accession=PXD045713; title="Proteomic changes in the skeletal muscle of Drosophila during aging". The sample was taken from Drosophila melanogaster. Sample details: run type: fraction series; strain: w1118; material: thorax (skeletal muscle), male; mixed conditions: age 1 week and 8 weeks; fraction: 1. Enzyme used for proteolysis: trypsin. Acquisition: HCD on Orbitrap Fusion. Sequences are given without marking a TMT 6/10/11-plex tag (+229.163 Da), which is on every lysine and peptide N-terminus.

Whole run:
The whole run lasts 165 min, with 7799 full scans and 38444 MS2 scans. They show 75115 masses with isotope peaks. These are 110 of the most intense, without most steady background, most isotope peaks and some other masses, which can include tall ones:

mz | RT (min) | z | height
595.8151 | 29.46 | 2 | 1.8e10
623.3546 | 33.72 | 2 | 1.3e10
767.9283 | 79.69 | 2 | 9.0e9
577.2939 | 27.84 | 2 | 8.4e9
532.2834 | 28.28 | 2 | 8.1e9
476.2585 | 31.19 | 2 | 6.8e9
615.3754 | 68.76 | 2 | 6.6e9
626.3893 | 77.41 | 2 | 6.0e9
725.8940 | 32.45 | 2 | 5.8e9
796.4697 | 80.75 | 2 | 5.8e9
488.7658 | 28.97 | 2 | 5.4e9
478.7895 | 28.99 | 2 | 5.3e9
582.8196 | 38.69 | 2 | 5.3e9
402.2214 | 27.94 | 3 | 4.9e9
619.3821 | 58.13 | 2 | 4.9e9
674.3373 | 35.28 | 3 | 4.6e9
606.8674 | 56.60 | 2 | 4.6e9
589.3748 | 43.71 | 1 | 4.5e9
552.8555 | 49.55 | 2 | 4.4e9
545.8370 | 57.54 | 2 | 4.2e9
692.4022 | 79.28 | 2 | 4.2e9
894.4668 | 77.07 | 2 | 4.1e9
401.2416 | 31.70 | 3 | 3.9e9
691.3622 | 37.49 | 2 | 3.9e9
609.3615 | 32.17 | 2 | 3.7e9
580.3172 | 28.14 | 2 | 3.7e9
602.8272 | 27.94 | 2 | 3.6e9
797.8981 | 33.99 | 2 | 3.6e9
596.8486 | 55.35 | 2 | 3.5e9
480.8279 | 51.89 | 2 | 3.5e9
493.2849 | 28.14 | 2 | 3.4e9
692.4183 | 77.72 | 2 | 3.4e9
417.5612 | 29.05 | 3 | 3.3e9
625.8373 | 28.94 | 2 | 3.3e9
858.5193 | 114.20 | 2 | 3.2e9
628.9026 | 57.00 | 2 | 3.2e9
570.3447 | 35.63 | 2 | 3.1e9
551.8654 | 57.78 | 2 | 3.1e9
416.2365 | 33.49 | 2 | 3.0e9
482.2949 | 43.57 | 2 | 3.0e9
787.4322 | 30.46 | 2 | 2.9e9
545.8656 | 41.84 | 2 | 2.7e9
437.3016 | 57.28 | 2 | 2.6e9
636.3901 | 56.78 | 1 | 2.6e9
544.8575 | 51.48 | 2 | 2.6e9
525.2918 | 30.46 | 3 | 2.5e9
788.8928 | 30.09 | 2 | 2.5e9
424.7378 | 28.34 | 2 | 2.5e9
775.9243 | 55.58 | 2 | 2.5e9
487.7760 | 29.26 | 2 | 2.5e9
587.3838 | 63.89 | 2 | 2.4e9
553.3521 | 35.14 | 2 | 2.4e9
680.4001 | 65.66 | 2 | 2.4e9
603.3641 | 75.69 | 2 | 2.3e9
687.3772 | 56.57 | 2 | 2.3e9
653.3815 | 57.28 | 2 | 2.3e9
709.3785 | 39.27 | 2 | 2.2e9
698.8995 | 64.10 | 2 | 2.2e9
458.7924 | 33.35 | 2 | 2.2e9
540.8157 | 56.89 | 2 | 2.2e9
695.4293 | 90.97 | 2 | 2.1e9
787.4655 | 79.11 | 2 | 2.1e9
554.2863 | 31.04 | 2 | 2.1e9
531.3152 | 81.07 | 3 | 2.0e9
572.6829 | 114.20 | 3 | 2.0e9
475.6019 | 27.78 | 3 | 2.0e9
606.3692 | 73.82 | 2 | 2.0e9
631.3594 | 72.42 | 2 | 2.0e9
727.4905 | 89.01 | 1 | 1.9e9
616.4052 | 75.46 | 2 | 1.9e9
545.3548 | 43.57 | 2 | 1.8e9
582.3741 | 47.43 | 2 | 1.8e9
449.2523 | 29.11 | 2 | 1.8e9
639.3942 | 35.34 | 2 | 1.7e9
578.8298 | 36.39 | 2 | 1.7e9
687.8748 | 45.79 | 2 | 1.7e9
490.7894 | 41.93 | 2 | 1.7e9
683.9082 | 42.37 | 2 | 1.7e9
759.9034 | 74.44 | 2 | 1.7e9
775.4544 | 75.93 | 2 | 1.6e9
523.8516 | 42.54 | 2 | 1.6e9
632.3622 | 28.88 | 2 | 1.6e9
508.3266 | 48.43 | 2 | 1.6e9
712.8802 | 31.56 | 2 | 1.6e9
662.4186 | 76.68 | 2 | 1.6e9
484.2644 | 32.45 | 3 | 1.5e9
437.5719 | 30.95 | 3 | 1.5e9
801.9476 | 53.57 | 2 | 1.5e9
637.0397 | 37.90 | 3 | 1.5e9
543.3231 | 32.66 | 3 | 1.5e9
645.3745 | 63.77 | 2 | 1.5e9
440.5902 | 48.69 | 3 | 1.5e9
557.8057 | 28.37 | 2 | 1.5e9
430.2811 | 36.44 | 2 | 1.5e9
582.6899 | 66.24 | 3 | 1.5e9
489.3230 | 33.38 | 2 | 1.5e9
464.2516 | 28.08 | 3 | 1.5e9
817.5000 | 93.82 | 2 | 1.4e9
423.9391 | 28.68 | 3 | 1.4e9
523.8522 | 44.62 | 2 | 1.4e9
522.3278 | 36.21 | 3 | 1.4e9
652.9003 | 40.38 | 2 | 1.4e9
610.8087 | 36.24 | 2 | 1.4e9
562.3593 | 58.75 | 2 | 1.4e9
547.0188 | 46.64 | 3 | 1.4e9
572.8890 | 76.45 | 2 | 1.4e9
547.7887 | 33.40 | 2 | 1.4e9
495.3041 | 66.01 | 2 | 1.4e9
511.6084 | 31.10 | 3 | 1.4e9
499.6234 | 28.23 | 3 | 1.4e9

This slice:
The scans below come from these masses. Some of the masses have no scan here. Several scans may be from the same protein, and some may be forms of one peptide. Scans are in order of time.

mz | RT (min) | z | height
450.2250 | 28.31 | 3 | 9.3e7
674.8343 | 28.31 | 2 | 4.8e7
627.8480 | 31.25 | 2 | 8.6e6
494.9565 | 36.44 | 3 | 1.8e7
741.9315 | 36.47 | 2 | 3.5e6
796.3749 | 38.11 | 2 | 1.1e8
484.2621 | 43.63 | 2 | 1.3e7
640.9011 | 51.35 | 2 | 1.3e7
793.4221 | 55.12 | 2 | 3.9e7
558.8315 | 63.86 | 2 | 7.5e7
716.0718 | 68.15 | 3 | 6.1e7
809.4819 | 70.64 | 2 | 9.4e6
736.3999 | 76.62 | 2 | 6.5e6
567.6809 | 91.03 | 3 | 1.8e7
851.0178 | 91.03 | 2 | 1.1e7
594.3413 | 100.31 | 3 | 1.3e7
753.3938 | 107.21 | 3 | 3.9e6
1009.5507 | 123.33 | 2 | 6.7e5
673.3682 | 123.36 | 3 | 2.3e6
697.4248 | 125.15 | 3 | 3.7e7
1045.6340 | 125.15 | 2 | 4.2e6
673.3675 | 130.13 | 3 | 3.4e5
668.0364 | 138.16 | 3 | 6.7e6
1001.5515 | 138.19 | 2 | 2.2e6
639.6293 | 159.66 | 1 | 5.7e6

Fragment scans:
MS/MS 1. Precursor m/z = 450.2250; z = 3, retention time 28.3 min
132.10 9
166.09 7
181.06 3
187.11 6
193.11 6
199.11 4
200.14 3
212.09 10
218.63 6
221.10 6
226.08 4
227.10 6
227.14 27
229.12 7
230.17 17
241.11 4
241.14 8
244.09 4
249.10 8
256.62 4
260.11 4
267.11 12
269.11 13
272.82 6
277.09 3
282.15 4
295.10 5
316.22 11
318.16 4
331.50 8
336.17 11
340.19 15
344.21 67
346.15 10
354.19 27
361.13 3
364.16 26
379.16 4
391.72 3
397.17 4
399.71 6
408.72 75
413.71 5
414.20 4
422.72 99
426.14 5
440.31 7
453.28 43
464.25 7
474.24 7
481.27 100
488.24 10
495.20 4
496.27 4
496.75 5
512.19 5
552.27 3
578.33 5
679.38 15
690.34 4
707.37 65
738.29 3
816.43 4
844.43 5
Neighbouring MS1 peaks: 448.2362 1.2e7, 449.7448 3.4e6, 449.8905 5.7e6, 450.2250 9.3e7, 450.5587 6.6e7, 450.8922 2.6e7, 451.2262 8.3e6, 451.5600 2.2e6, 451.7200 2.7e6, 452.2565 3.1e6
Proposed sequence: NHPEHMQNL
Match confidence: very high, 99%
Fragment assignments:
132.10: y1
199.11: int(PE-CO)
227.10: int(PE)
229.12: y2-NH3
230.17: cleaved tag
241.11: int(HM-CO)
241.14: b2^2
249.10: int(EH-H2O)
260.11: int(MQ)
267.11: int(EH)
269.11: int(HM)
316.22: a1
344.21: b1
346.15: int(HPE-H2O)
354.19: b4^2
364.16: int(HPE)
397.17: int(HMQ)
413.71: b5-H2O^2
414.20: b5-NH3^2
422.72: b5^2
453.28: a2
464.25: b2-NH3
481.27: b2
488.24: b6^2
495.20: int(PEHM)
552.27: b7^2
578.33: b3
679.38: a4
690.34: b4-NH3
707.37: b4
816.43: a5
844.43: b5

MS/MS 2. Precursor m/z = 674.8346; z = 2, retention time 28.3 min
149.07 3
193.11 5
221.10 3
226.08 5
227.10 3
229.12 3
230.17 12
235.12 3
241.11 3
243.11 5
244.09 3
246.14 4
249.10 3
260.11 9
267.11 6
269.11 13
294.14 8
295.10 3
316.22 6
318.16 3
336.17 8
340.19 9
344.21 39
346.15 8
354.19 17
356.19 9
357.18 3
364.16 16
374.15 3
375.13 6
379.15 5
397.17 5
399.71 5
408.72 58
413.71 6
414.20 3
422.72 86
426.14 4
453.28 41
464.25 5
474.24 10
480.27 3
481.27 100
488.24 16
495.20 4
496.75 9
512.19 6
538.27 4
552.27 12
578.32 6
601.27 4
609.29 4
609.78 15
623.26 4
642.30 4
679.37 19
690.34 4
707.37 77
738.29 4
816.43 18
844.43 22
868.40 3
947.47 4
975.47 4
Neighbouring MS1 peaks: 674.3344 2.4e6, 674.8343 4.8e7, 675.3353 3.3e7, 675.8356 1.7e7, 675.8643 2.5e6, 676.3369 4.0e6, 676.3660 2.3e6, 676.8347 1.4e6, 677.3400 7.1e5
Same neutral mass as scan 1, in a different charge state and at about the same time. Shared peaks include scan 1's b2, b3, b4, b4^2, b5, b5^2, b6^2 and b7^2.
Proposed sequence: NHPEHMQNL
Match confidence: very high, 99%
Fragment assignments:
227.10: int(PE)
229.12: y2-NH3
230.17: cleaved tag
235.12: int(HP)
241.11: int(HM-CO)
243.11: int(QN)
246.14: y2
249.10: int(EH-H2O)
260.11: int(MQ)
267.11: int(EH)
269.11: int(HM)
316.22: a1
344.21: b1
346.15: int(HPE-H2O)
354.19: b4^2
356.19: y3-H2O
357.18: y3-NH3
364.16: int(HPE)
374.15: int(MQN)
397.17: int(HMQ)
413.71: b5-H2O^2
414.20: b5-NH3^2
422.72: b5^2
453.28: a2
464.25: b2-NH3
481.27: b2
488.24: b6^2
495.20: int(PEHM)
552.27: b7^2
578.32: b3
609.29: b8^2
623.26: int(PEHMQ)
642.30: y5
679.37: a4
690.34: b4-NH3
707.37: b4
816.43: a5
844.43: b5
868.40: y7
947.47: a6
975.47: b6

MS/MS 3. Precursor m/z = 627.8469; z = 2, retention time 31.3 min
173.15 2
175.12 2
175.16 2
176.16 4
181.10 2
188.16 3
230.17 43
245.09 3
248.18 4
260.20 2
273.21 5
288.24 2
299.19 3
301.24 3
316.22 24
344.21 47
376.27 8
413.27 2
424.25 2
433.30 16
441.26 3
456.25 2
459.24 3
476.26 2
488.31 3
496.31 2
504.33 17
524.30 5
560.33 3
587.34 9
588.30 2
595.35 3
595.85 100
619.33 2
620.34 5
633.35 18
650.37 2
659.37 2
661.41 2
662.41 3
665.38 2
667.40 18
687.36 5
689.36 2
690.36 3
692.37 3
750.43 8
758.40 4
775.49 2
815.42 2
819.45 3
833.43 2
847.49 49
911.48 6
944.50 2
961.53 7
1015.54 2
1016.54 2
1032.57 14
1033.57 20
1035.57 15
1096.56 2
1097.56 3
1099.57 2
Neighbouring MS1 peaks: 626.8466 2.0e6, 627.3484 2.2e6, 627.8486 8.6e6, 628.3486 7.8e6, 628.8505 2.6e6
Proposed sequence: NPM(ox)YAGK
Match confidence: very high, 99%
Fragment assignments:
230.17: cleaved tag
316.22: a1
344.21: b1
376.27: y1
413.27: a2
424.25: y6-CH4SO^2
433.30: y2
441.26: b2
456.25: y6^2
504.33: y3
524.30: b3-CH4SO
588.30: b3
595.85: parent-CH4SO^2
619.33: parent-NH3^2
650.37: y4-NH3
667.40: y4
687.36: b4-CH4SO
750.43: y5-CH4SO
758.40: b5-CH4SO
815.42: b6-CH4SO
847.49: y6-CH4SO
911.48: y6

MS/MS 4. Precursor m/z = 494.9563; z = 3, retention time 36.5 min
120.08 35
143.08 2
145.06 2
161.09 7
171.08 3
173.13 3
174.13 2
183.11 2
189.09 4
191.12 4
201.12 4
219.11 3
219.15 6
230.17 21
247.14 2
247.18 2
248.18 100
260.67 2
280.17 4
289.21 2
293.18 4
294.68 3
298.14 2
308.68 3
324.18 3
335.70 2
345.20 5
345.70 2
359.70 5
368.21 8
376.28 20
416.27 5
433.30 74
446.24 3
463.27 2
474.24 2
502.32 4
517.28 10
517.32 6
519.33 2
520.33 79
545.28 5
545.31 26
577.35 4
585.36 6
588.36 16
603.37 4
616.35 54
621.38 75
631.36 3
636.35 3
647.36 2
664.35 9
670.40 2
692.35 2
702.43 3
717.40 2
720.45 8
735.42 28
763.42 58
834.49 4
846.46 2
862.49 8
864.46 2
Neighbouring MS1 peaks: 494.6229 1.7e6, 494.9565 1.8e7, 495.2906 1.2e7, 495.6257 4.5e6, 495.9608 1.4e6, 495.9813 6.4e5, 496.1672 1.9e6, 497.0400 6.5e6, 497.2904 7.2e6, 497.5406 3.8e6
Proposed sequence: VSEAFVTSGK
Match confidence: very high, 99%
Fragment assignments:
120.08: Imm-F
145.06: int(SG)
161.09: int(TS-CO)
171.08: int(TS-H2O)
173.13: int(VT-CO)
183.11: int(VT-H2O)
189.09: int(TS)
191.12: int(AF-CO)
201.12: int(VT)
219.11: int(AF)
219.15: int(FV-CO)
230.17: cleaved tag
247.14: int(FV)
260.67: y3^2
376.28: y1
416.27: b2
433.30: y2
502.32: y3-H2O
517.32: a3
520.33: y3
545.31: b3
588.36: a4
603.37: y4-H2O
616.35: b4
621.38: y4
702.43: y5-H2O
720.45: y5
735.42: a5
763.42: b5
834.49: a6
862.49: b6

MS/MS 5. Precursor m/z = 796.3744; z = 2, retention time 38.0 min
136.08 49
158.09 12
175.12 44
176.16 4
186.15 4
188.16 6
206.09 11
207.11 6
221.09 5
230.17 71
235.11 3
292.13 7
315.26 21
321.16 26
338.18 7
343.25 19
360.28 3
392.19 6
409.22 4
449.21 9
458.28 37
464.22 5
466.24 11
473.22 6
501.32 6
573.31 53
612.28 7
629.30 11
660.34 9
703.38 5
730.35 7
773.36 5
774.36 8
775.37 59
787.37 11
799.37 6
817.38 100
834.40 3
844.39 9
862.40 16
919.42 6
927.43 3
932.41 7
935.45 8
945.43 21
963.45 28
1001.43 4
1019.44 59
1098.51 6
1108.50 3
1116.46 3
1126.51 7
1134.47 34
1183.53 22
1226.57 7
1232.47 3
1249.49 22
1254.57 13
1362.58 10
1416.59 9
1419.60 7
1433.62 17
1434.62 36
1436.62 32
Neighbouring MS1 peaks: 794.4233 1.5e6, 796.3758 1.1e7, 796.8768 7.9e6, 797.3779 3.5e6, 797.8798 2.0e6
Proposed sequence: LDDSDSTYGAYR
Match confidence: very high, 99%
Fragment assignments:
136.08: Imm-Y
158.09: y1-NH3
175.12: y1
207.11: int(AY-CO)
221.09: int(YG)
230.17: cleaved tag
235.11: int(AY)
292.13: int(YGA)
315.26: a1
321.16: y2-NH3
338.18: y2
343.25: b1
392.19: y3-NH3
409.22: y3
449.21: y4-NH3
458.28: b2
466.24: y4
573.31: b3
612.28: y5-NH3
629.30: y5
660.34: b4
730.35: y6
775.37: b5
787.37: parent-H2O^2
799.37: y7-H2O
817.38: y7
834.40: a6
844.39: b6-H2O
862.40: b6
932.41: y8
935.45: a7
945.43: b7-H2O
963.45: b7
1001.43: y9-H2O
1019.44: y9
1098.51: a8
1108.50: b8-H2O
1116.46: y10-H2O
1126.51: b8
1134.47: y10
1183.53: b9
1226.57: a10
1232.47: y11-NH3
1249.49: y11
1254.57: b10

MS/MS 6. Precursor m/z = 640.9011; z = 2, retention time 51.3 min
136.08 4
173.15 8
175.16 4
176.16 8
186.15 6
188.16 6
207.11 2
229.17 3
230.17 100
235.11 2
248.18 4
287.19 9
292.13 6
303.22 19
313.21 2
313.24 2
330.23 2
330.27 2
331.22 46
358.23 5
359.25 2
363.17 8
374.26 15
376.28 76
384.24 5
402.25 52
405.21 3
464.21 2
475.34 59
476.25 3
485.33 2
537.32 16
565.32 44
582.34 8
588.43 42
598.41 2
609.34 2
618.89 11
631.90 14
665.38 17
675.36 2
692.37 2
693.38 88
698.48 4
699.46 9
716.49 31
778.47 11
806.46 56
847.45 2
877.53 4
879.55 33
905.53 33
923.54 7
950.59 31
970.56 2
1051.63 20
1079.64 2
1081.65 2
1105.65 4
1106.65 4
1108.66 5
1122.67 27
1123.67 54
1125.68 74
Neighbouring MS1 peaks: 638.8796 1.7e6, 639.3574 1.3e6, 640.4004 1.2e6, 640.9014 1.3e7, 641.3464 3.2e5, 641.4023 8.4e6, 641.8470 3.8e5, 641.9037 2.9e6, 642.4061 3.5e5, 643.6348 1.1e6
Proposed sequence: TAYQIVK
Match confidence: very high, 99%
Fragment assignments:
136.08: Imm-Y
207.11: int(AY-CO)
230.17: cleaved tag
235.11: int(AY)
292.13: int(YQ)
303.22: a1
331.22: b1
359.25: y1-NH3
363.17: int(AYQ)
374.26: a2
376.28: y1
384.24: b2-H2O
402.25: b2
405.21: int(YQI)
475.34: y2
476.25: int(AYQI)
537.32: a3
565.32: b3
588.43: y3
631.90: parent-H2O^2
665.38: a4
675.36: b4-H2O
693.38: b4
698.48: y4-H2O
699.46: y4-NH3
716.49: y4
778.47: a5
806.46: b5
877.53: a6
879.55: y5
905.53: b6
950.59: y6

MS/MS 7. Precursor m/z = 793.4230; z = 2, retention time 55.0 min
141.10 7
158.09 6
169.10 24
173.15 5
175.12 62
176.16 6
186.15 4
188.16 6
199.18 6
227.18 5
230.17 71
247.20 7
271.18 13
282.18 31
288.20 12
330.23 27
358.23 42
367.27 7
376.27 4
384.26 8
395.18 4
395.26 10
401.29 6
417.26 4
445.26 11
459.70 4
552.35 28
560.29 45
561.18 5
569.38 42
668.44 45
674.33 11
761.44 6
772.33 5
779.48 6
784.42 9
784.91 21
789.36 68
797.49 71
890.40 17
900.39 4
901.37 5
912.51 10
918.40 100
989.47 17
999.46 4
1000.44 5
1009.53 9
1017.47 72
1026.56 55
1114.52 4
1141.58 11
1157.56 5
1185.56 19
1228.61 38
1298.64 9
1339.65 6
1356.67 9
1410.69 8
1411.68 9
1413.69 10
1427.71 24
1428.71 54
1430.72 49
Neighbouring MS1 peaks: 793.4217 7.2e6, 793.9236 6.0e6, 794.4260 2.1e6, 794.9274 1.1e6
Proposed sequence: QSDNDEVPALIR
Match confidence: very high, 99%
Fragment assignments:
141.10: int(PA-CO)
158.09: y1-NH3
169.10: int(PA)
175.12: y1
199.18: int(LI-CO)
227.18: int(LI)
230.17: cleaved tag
271.18: y2-NH3
282.18: int(PAL)
288.20: y2
330.23: a1
358.23: b1
384.26: y3-NH3
395.26: int(PALI)
401.29: y3
417.26: a2
445.26: b2
552.35: y5-NH3
560.29: b3
569.38: y5
668.44: y6
674.33: b4
772.33: b5-NH3
779.48: y7-H2O
784.42: parent-H2O^2
784.91: parent-NH3^2
789.36: b5
797.49: y7
890.40: a6
900.39: b6-H2O
901.37: b6-NH3
912.51: y8
918.40: b6
989.47: a7
999.46: b7-H2O
1000.44: b7-NH3
1009.53: y9-NH3
1017.47: b7
1026.56: y9
1114.52: b8
1141.58: y10
1157.56: a9
1185.56: b9
1228.61: y11
1298.64: b10

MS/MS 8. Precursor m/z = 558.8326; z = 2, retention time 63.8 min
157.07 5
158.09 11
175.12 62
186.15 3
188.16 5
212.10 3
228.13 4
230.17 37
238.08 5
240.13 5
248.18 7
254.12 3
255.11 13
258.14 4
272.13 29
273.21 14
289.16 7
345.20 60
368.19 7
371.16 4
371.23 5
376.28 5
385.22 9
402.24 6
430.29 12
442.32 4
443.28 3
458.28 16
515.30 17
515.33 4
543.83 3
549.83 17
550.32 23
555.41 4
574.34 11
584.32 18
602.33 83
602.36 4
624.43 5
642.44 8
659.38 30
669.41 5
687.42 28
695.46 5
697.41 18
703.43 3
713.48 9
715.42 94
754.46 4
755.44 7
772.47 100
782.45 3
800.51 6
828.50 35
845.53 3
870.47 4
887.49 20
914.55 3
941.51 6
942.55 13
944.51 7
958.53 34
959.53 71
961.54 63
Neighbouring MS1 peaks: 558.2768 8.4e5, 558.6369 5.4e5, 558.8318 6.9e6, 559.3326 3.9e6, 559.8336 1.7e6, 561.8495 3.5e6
Proposed sequence: DIGSLLNR
Match confidence: very high, 99%
Fragment assignments:
158.09: y1-NH3
175.12: y1
228.13: int(LN)
230.17: cleaved tag
240.13: int(IGS-H2O)
258.14: int(IGS)
272.13: y2-NH3
289.16: y2
345.20: b1
371.23: int(IGSL)
385.22: y3-NH3
402.24: y3
430.29: a2
458.28: b2
515.30: b3
515.33: y4
549.83: parent-H2O^2
550.32: parent-NH3^2
574.34: a4
584.32: b4-H2O
602.33: b4
602.36: y5
659.38: y6
687.42: a5
697.41: b5-H2O
715.42: b5
754.46: y7-H2O
755.44: y7-NH3
772.47: y7
800.51: a6
828.50: b6
914.55: a7
942.55: b7

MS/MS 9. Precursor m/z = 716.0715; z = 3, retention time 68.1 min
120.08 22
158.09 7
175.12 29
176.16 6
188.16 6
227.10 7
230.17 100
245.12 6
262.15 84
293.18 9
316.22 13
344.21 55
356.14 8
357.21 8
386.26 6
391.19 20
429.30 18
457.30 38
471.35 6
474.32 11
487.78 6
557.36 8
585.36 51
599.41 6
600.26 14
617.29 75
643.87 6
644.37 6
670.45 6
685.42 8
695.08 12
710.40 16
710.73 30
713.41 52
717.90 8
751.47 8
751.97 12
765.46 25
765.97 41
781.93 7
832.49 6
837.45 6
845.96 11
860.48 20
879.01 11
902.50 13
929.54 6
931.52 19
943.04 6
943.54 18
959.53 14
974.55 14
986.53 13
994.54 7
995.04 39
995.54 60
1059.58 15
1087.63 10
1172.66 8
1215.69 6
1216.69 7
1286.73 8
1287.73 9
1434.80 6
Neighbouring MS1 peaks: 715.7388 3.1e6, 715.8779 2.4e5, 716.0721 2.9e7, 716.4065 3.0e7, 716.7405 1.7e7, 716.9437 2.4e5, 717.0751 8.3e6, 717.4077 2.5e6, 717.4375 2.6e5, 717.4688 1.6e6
Proposed sequence: NLQQFAQLKPEESR
Match confidence: very high, 99%
Fragment assignments:
120.08: Imm-F
158.09: y1-NH3
175.12: y1
227.10: int(PE)
230.17: cleaved tag
245.12: y2-NH3
262.15: y2
316.22: a1
344.21: b1
356.14: int(PEE)
391.19: y3
429.30: a2
457.30: b2
471.35: int(LK)
487.78: y6^2
557.36: a3
585.36: b3
599.41: int(QLK)
600.26: y5-NH3
617.29: y5
643.87: y9^2
644.37: y9^2 13C
670.45: int(AQLK)
685.42: a4
710.40: parent-NH3^3
710.73: parent-NH3^3 13C
713.41: b4
765.46: b9^2
765.97: b9^2 13C
832.49: a5
860.48: b5
931.52: b6
943.04: b12^2
974.55: y6
1059.58: b7
1087.63: y7
1172.66: b8
1215.69: y8
1216.69: y8 13C
1286.73: y9
1287.73: y9 13C

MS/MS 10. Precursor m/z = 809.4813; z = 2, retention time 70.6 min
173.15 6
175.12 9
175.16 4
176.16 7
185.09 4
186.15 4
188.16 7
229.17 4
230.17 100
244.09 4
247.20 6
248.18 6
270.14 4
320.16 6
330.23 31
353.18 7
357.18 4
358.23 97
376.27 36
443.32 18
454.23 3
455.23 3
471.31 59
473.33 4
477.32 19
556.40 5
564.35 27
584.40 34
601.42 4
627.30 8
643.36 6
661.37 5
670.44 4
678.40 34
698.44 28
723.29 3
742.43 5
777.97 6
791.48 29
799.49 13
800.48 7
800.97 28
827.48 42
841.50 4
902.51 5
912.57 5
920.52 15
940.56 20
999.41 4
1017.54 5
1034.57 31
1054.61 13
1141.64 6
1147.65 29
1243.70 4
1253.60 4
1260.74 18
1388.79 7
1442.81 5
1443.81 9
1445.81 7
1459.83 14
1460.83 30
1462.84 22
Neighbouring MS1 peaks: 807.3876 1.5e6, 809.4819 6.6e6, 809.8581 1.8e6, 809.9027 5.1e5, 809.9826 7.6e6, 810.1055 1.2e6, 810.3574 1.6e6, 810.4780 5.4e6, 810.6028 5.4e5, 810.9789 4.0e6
Proposed sequence: QILNELNSTK
Match confidence: very high, 99%
Fragment assignments:
230.17: cleaved tag
244.09: int(NE)
330.23: a1
357.18: int(LNE)
358.23: b1
376.27: y1
443.32: a2
471.31: b2
477.32: y2
556.40: a3
564.35: y3
584.40: b3
661.37: y4-NH3
670.44: a4
678.40: y4
698.44: b4
791.48: y5
799.49: a5
800.48: parent-H2O^2
800.97: parent-NH3^2
827.48: b5
902.51: y6-H2O
912.57: a6
920.52: y6
940.56: b6
1017.54: y7-NH3
1034.57: y7
1054.61: b7
1141.64: b8
1147.65: y8
1243.70: y9-NH3
1260.74: y9

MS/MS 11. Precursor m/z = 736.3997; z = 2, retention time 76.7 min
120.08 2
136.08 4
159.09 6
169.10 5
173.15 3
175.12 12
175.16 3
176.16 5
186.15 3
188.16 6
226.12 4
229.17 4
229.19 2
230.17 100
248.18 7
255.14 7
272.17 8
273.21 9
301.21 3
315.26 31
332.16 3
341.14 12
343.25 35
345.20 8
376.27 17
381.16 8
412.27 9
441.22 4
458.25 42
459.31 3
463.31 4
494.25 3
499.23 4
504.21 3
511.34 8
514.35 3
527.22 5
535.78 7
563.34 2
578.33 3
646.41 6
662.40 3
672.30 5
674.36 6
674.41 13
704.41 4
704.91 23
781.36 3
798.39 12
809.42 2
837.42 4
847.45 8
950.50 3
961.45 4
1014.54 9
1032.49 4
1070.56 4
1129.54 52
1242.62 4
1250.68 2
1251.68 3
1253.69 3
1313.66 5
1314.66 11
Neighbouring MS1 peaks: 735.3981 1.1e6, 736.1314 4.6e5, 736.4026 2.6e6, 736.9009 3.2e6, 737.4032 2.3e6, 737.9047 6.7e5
Proposed sequence: LPAYPQDWPR
Match confidence: very high, 99%
Fragment assignments:
136.08: Imm-Y
159.09: Imm-W
169.10: int(PA)
175.12: y1
226.12: int(PQ)
230.17: cleaved tag
255.14: y2-NH3
272.17: y2
315.26: a1
332.16: int(PAY)
341.14: int(PQD)
343.25: b1
441.22: y3-NH3
458.25: y3
504.21: int(YPQD)
511.34: b3
527.22: int(PQDW)
646.41: a4
672.30: int(PAYPQD)
674.41: b4
781.36: y6-NH3
798.39: y6
961.45: y7
1014.54: b7
1032.49: y8
1129.54: y9

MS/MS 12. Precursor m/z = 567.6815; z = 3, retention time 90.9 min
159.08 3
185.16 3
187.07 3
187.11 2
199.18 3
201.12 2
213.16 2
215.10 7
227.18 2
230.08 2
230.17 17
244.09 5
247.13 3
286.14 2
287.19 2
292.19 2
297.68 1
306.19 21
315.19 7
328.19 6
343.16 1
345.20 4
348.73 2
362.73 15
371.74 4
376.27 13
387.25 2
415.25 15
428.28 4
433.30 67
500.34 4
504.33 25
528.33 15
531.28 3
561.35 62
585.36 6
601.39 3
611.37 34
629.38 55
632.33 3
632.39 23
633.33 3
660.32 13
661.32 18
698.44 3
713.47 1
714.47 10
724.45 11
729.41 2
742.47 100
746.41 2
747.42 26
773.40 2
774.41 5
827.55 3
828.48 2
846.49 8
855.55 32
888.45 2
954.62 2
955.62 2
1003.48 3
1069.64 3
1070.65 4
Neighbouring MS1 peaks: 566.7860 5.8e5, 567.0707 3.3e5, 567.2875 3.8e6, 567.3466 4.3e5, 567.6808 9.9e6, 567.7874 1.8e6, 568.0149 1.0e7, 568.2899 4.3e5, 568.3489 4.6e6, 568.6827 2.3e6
Proposed sequence: GQLTLIVDAGAGK
Match confidence: very high, 99%
Fragment assignments:
159.08: int(DA-CO)
185.16: int(IV-CO)
187.07: int(DA)
187.11: int(VD-CO)
199.18: int(LI-CO)
213.16: int(IV)
215.10: int(VD)
227.18: int(LI)
230.17: cleaved tag
244.09: int(DAG)
286.14: int(VDA)
287.19: b1
328.19: int(IVD)
343.16: int(VDAG)
376.27: y1
387.25: a2
415.25: b2
433.30: y2
500.34: a3
504.33: y3
528.33: b3
561.35: y4
601.39: a4
611.37: b4-H2O
629.38: b4
632.39: y5
714.47: a5
724.45: b5-H2O
729.41: y6-H2O
742.47: b5
747.42: y6
827.55: a6
828.48: y7-H2O
846.49: y7
855.55: b6
954.62: b7
955.62: b7 13C
1069.64: b8
1070.65: b8 13C

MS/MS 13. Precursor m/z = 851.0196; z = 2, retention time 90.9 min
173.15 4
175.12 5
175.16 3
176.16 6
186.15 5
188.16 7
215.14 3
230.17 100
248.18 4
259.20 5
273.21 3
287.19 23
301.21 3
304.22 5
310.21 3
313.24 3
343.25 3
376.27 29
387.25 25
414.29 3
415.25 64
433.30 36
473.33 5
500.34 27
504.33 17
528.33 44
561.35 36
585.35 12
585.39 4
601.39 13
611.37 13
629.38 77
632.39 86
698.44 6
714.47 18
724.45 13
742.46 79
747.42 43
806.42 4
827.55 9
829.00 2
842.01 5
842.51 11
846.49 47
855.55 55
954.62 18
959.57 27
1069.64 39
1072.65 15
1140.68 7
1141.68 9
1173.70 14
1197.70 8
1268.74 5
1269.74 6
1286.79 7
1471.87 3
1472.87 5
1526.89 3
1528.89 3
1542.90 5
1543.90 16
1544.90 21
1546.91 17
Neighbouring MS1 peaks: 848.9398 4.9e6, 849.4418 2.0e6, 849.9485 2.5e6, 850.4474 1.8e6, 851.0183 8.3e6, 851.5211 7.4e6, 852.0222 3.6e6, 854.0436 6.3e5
Same neutral mass as scan 12, in a different charge state and at about the same time. The peaks in common include that scan's b8, y1, y2, y3, y4, y5, y6 and y7.
Proposed sequence: GQLTLIVDAGAGK
Match confidence: very high, 99%
Fragment assignments:
215.14: int(LT)
230.17: cleaved tag
259.20: a1
287.19: b1
376.27: y1
387.25: a2
415.25: b2
433.30: y2
500.34: a3
504.33: y3
528.33: b3
561.35: y4
601.39: a4
611.37: b4-H2O
629.38: b4
632.39: y5
714.47: a5
724.45: b5-H2O
742.46: b5
747.42: y6
827.55: a6
842.01: parent-H2O^2
846.49: y7
855.55: b6
954.62: b7
959.57: y8
1069.64: b8
1072.65: y9
1140.68: b9
1141.68: b9 13C
1173.70: y10
1197.70: b10
1268.74: b11
1269.74: b11 13C
1286.79: y11

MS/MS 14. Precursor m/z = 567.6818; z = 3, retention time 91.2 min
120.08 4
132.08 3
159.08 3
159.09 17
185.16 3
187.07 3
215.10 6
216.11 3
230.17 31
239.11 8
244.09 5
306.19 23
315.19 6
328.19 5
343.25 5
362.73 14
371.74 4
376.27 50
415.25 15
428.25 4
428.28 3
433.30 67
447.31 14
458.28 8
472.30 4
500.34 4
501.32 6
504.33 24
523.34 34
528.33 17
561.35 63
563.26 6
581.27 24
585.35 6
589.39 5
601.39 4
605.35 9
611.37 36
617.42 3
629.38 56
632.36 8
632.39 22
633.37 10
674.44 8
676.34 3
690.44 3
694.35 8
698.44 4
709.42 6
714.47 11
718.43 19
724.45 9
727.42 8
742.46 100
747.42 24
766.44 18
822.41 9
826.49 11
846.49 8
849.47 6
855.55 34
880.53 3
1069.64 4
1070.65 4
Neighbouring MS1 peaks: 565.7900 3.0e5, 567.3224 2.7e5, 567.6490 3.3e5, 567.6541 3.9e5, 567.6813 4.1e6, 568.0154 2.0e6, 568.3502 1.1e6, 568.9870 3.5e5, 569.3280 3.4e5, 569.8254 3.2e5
Same precursor as scan 12 and at about the same time. The peaks in common include that scan's b8, y1, y2, y3, y4, y5, y6 and y7.
Proposed sequence: GQLTLIVDAGAGK
Match confidence: very high, 99%
Fragment assignments:
159.08: int(DA-CO)
187.07: int(DA)
215.10: int(VD)
230.17: cleaved tag
244.09: int(DAG)
328.19: int(IVD)
376.27: y1
415.25: b2
433.30: y2
500.34: a3
504.33: y3
528.33: b3
561.35: y4
601.39: a4
611.37: b4-H2O
629.38: b4
632.39: y5
714.47: a5
724.45: b5-H2O
742.46: b5
747.42: y6
846.49: y7
855.55: b6
1069.64: b8
1070.65: b8 13C

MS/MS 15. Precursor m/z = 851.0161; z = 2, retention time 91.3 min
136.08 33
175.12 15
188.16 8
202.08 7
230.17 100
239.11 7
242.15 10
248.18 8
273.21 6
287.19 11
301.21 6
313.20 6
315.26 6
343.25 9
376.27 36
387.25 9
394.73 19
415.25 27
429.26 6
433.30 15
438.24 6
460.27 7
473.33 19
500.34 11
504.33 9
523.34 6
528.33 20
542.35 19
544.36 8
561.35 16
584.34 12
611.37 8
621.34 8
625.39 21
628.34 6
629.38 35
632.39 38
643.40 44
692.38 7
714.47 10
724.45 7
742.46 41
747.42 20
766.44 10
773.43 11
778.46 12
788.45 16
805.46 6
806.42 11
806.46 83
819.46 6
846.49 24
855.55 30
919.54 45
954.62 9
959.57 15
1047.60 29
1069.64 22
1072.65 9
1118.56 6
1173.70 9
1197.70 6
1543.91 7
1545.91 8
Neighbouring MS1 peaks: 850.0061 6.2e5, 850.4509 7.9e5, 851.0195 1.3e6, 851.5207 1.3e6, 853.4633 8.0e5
The same neutral mass as scan 12, in a different charge state and at about the same time. Recurring here: that scan's b8, y1, y2, y3, y4, y5, y6 and y7.
Proposed sequence: GQLTLIVDAGAGK
Match confidence: very high, 99%
Fragment assignments:
230.17: cleaved tag
287.19: b1
376.27: y1
387.25: a2
415.25: b2
433.30: y2
500.34: a3
504.33: y3
528.33: b3
561.35: y4
611.37: b4-H2O
629.38: b4
632.39: y5
714.47: a5
724.45: b5-H2O
742.46: b5
747.42: y6
846.49: y7
855.55: b6
954.62: b7
959.57: y8
1069.64: b8
1072.65: y9
1173.70: y10
1197.70: b10

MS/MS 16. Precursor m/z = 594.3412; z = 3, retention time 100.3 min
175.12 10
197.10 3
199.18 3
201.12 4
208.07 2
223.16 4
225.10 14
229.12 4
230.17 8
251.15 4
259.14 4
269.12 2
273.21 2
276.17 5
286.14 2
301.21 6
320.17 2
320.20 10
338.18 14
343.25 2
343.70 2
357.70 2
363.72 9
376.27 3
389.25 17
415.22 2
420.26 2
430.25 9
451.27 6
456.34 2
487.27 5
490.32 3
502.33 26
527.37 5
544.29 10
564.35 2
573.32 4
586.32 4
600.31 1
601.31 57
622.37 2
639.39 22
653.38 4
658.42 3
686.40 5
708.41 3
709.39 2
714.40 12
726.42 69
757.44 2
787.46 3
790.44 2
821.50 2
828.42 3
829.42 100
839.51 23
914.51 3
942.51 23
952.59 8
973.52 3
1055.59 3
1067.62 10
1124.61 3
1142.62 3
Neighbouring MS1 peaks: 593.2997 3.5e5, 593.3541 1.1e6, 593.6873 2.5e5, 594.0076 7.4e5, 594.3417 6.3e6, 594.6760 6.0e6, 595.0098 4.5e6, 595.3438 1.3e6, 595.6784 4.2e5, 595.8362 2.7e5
Proposed sequence: AEGGGIDLISHIITR
Match confidence: very high, 99%
Fragment assignments:
175.12: y1
197.10: int(SH-CO)
201.12: int(IS)
223.16: int(HI-CO)
225.10: int(SH)
229.12: int(ID)
230.17: cleaved tag
251.15: int(HI)
259.14: y2-NH3
273.21: a1
276.17: y2
286.14: int(GID)
301.21: b1
320.17: int(ISH-H2O)
320.20: y5^2
338.18: int(ISH)
363.72: y6^2
389.25: y3
420.26: y7^2
430.25: b2
451.27: int(LISH)
487.27: b3
502.33: y4
544.29: b4
573.32: a5
601.31: b5
622.37: y5-NH3
639.39: y5
686.40: a6
708.41: y6-H2O
709.39: y6-NH3
714.40: b6
726.42: y6
821.50: y7-H2O
829.42: b7
839.51: y7
914.51: a8
942.51: b8
952.59: y8
1055.59: b9
1067.62: y9
1124.61: b10-H2O
1142.62: b10

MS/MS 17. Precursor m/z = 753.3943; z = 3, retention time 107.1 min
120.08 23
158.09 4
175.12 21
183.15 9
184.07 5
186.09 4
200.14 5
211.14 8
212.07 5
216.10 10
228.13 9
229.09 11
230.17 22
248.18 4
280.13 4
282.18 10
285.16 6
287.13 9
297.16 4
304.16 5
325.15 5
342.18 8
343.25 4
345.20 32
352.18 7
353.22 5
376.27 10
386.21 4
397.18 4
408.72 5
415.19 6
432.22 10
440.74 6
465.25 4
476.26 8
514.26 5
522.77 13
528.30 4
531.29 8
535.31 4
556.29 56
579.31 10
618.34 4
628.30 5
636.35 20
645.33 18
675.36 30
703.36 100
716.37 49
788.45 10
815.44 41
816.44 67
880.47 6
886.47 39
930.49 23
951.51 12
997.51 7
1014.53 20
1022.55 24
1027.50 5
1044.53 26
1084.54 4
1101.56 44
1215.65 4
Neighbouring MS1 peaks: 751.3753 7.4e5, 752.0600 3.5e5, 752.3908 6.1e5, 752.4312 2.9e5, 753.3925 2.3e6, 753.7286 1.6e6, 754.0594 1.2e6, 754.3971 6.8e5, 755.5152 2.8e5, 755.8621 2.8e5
Proposed sequence: DPNFINNLSQAVANVQER
Match confidence: very high, 99%
Fragment assignments:
120.08: Imm-F
158.09: y1-NH3
175.12: y1
186.09: int(AN)
200.14: int(IN-CO)
216.10: int(SQ)
228.13: int(IN)
229.09: int(NN)
230.17: cleaved tag
285.16: int(VAN)
287.13: y2-NH3
304.16: y2
342.18: int(INN)
345.20: b1
415.19: y3-NH3
432.22: y3
514.26: y4-NH3
528.30: a3
531.29: y4
556.29: b3
628.30: y5-NH3
645.33: y5
675.36: a4
703.36: b4
716.37: y6
788.45: a5
815.44: y7
816.44: b5
886.47: y8
930.49: b6
997.51: y9-NH3
1014.53: y9
1027.50: b7-NH3
1044.53: b7
1084.54: y10-NH3
1101.56: y10

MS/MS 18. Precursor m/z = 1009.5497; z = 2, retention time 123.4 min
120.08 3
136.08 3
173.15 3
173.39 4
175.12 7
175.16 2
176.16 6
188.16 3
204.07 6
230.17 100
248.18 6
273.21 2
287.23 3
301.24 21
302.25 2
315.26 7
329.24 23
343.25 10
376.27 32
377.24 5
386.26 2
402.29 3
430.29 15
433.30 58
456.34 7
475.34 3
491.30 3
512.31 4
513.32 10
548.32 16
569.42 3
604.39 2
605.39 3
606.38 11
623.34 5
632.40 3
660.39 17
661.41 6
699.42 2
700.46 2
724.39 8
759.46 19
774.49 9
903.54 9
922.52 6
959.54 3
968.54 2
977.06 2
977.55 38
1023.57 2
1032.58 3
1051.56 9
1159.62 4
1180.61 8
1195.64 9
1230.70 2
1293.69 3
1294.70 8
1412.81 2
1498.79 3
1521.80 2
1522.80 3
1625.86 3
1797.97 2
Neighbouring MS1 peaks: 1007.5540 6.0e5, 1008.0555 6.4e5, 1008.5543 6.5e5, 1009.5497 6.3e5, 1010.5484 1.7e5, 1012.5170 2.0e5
Proposed sequence: VTM(ox)FVYEELIDGK
Match confidence: very high, 99%
Fragment assignments:
120.08: Imm-F
136.08: Imm-Y
230.17: cleaved tag
301.24: a1
329.24: b1
376.27: y1
402.29: a2
430.29: b2
433.30: y2
513.32: b3-CH4SO
548.32: y3
660.39: b4-CH4SO
661.41: y4
724.39: b4
759.46: b5-CH4SO
774.49: y5
903.54: y6
922.52: b6-CH4SO
977.55: parent-CH4SO^2
1032.58: y7
1051.56: b7-CH4SO
1180.61: b8-CH4SO
1195.64: y8
1293.69: b9-CH4SO
1294.70: y9
1521.80: b11-CH4SO
1522.80: b11-CH4SO 13C
1625.86: y12-CH4SO

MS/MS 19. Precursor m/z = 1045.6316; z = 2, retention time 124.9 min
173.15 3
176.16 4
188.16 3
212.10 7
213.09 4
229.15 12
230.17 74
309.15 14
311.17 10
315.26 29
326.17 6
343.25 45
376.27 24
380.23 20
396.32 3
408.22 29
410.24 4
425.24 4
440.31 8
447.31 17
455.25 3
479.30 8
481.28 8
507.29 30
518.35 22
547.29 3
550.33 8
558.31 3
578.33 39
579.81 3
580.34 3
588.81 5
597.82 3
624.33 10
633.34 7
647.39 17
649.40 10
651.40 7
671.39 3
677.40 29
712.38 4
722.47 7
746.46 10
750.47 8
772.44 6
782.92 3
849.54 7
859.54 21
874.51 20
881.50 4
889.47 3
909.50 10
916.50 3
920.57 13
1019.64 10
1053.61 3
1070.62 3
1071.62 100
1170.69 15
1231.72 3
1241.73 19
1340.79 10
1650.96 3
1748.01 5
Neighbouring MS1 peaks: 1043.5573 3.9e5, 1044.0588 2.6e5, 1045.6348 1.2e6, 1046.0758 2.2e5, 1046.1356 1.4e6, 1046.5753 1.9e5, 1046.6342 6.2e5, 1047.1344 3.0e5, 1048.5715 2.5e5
Proposed sequence: LPPNVVAVPDLVEAAK
Match confidence: very high, 99%
Fragment assignments:
212.10: int(PN)
213.09: int(PD)
230.17: cleaved tag
309.15: int(PPN)
311.17: int(PNV)
315.26: a1
326.17: int(PDL)
343.25: b1
376.27: y1
408.22: int(PPNV)
410.24: int(PNVV)
425.24: int(VPDL)
440.31: b2
447.31: y2
481.28: int(PNVVA)
507.29: int(PPNVV)
518.35: y3
578.33: int(PPNVVA)
580.34: int(PNVVAV)
647.39: y4
651.40: b4
722.47: a5
746.46: y5
750.47: b5
849.54: b6
859.54: y6
874.51: y15^2
920.57: b7
1019.64: b8
1053.61: y8-H2O
1071.62: y8
1170.69: y9
1231.72: b10
1241.73: y10
1340.79: y11
1650.96: y14
1748.01: y15

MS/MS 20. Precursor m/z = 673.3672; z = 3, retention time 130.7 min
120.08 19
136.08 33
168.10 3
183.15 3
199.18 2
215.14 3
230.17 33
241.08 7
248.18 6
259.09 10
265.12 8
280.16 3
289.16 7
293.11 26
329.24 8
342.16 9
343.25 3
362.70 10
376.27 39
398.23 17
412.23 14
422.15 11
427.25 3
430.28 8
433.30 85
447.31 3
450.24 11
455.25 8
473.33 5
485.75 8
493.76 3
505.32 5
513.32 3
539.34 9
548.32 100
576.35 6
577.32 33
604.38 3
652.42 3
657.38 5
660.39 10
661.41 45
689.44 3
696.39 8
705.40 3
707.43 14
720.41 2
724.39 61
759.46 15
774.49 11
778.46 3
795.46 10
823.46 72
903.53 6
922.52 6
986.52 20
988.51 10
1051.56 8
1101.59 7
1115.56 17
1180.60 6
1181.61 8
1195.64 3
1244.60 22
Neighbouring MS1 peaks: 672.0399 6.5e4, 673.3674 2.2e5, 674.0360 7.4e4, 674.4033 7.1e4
Same neutral mass as scan 18, at another charge, but 7 min later. Recurring here: scan 18's b4, y1, y2, y3, y4, y5, y6 and y8.
Proposed sequence: VTM(ox)FVYEELIDGK
Match confidence: very high, 99%
Fragment assignments:
120.08: Imm-F
136.08: Imm-Y
230.17: cleaved tag
241.08: int(EE-H2O)
259.09: int(EE)
265.12: int(YE-CO)
293.11: int(YE)
329.24: b1
376.27: y1
422.15: int(YEE)
430.28: b2
433.30: y2
513.32: b3-CH4SO
548.32: y3
577.32: b3
660.39: b4-CH4SO
661.41: y4
696.39: a4
724.39: b4
759.46: b5-CH4SO
774.49: y5
795.46: a5
823.46: b5
903.53: y6
922.52: b6-CH4SO
986.52: b6
1051.56: b7-CH4SO
1115.56: b7
1180.60: b8-CH4SO
1181.61: b8-CH4SO 13C
1195.64: y8
1244.60: b8

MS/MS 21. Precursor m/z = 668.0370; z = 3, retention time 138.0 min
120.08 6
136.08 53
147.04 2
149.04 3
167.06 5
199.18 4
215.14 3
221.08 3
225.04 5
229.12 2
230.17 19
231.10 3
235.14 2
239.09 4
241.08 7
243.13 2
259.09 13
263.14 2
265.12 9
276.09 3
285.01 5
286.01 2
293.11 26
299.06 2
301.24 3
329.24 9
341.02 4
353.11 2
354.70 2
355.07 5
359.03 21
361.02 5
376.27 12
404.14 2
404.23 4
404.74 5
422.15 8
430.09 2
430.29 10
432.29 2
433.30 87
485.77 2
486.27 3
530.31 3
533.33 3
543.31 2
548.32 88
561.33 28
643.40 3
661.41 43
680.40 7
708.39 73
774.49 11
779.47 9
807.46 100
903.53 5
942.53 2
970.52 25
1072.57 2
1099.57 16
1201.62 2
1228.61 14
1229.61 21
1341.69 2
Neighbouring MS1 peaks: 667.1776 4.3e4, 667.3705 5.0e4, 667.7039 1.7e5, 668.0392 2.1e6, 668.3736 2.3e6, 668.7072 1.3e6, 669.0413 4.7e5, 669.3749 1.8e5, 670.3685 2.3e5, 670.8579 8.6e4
Against scan 20, the neutral mass is about 15.99 Da lighter. Shared peaks include scan 20's b1, b2, y1, y2, y3, y4, y5 and y6. Moved by the same mass: that scan's b3 to 561.33, b4 to 708.39, b5 to 807.46, b6 to 970.52, b7 to 1099.57.
Proposed sequence: VTMFVYEELIDGK
Match confidence: very high, 99%
Fragment assignments:
120.08: Imm-F
136.08: Imm-Y
215.14: int(EL-CO)
229.12: int(ID)
230.17: cleaved tag
231.10: int(EE-CO)
235.14: int(VY-CO)
241.08: int(EE-H2O)
243.13: int(EL)
259.09: int(EE)
263.14: int(VY)
265.12: int(YE-CO)
293.11: int(YE)
301.24: a1
329.24: b1
376.27: y1
404.14: int(YEE-H2O)
422.15: int(YEE)
430.29: b2
433.30: y2
530.31: y3-H2O
533.33: a3
543.31: b3-H2O
548.32: y3
561.33: b3
643.40: y4-H2O
661.41: y4
680.40: a4
708.39: b4
774.49: y5
779.47: a5
807.46: b5
903.53: y6
942.53: a6
970.52: b6
1099.57: b7
1228.61: b8
1229.61: b8 13C
1341.69: b9

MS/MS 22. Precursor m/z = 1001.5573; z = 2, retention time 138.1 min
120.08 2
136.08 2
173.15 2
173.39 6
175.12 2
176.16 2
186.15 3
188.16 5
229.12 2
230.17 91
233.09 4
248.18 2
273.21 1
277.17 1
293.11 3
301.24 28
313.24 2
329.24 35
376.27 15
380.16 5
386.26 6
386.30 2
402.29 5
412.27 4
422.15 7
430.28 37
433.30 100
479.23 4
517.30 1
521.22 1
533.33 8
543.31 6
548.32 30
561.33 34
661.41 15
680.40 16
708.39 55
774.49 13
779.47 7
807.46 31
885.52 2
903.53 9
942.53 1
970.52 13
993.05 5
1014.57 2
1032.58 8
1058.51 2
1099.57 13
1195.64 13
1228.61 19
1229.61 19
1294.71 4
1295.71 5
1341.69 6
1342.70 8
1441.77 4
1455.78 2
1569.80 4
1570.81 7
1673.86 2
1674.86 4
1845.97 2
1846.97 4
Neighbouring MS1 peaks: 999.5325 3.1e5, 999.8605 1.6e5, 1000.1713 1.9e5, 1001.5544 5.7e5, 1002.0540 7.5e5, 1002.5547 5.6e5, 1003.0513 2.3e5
Same neutral mass as scan 21, in a different charge state and at about the same time. Shared peaks include scan 21's b8, b9, y1, y2, y3, y4, y5 and y6.
Proposed sequence: VTMFVYEELIDGK
Match confidence: high, 90%
Fragment assignments:
120.08: Imm-F
136.08: Imm-Y
229.12: int(ID)
230.17: cleaved tag
233.09: int(TM)
293.11: int(YE)
301.24: a1
329.24: b1
376.27: y1
380.16: int(TMF)
402.29: a2
412.27: b2-H2O
422.15: int(YEE)
430.28: b2
433.30: y2
479.23: int(TMFV)
521.22: int(VYEE)
533.33: a3
543.31: b3-H2O
548.32: y3
561.33: b3
661.41: y4
680.40: a4
708.39: b4
774.49: y5
779.47: a5
807.46: b5
885.52: y6-H2O
903.53: y6
942.53: a6
970.52: b6
993.05: parent-NH3^2
1014.57: y7-H2O
1032.58: y7
1099.57: b7
1195.64: y8
1228.61: b8
1229.61: b8 13C
1294.71: y9
1295.71: y9 13C
1341.69: b9
1342.70: b9 13C
1441.77: y10
1569.80: b11
1570.81: b11 13C
1673.86: y12

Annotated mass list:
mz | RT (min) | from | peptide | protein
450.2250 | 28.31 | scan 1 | NHPEHMQNL | a variant or close relative of Gpdh1
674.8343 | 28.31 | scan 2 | NHPEHMQNL | a variant or close relative of Gpdh1
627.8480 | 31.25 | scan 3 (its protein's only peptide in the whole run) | NPM(ox)YAGK | mys (rests on one peptide)
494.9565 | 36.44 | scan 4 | VSEAFVTSGK | Gpdh1
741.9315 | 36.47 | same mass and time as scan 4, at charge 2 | VSEAFVTSGK | Gpdh1
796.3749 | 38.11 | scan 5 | LDDSDSTYGAYR | Pgls
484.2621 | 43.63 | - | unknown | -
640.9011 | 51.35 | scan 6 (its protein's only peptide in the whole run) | TAYQIVK | Mipp1 (rests on one peptide)
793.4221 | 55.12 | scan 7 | QSDNDEVPALIR | Sec63
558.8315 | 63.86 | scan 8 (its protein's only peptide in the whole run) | DIGSLLNR | Arginine-hydroxylase NDUFAF5, mitochondrial (Q7K1S1) (rests on one peptide)
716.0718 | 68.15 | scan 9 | NLQQFAQLKPEESR | Sec63
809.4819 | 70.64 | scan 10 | QILNELNSTK | Cyp40
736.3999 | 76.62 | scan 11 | LPAYPQDWPR | Cyp40
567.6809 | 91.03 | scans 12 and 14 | GQLTLIVDAGAGK | Pgls
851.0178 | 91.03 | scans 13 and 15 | GQLTLIVDAGAGK | Pgls
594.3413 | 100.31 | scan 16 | AEGGGIDLISHIITR | Gpdh1
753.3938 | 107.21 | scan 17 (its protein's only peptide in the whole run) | DPNFINNLSQAVANVQER | ZAP3 (rests on one peptide)
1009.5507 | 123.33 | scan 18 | VTM(ox)FVYEELIDGK | Gpdh1
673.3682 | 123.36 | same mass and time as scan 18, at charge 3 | VTM(ox)FVYEELIDGK | Gpdh1
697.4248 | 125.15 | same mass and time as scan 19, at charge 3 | LPPNVVAVPDLVEAAK | Gpdh1
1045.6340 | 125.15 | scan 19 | LPPNVVAVPDLVEAAK | Gpdh1
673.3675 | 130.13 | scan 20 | VTM(ox)FVYEELIDGK | Gpdh1
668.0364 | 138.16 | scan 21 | VTMFVYEELIDGK | Gpdh1
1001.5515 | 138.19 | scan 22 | VTMFVYEELIDGK | Gpdh1
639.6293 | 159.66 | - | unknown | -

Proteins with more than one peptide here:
- Scans 1, 2, 4, 16, 18, 19, 20, 21 and 22: 5 peptides of Glycerol-3-phosphate dehydrogenase [NAD(+)], cytoplasmic (Gpdh1, P13706) or of its close relatives.
- Scans 5, 12, 13, 14 and 15: 2 peptides of Probable 6-phosphogluconolactonase (Pgls, Q9VZ64). These scans cover residues 80-91 and 225-237 of its 243 residues.
- Scans 7 and 9: 2 peptides of RE14391p (Sec63, Q9VS57). These scans cover residues 270-281 and 407-420 of its 753 residues.
- Scans 10 and 11: 2 peptides of Cyclophilin 40, isoform A (Cyp40, Q9VT21). These scans cover residues 201-210 and 355-364 of its 383 residues.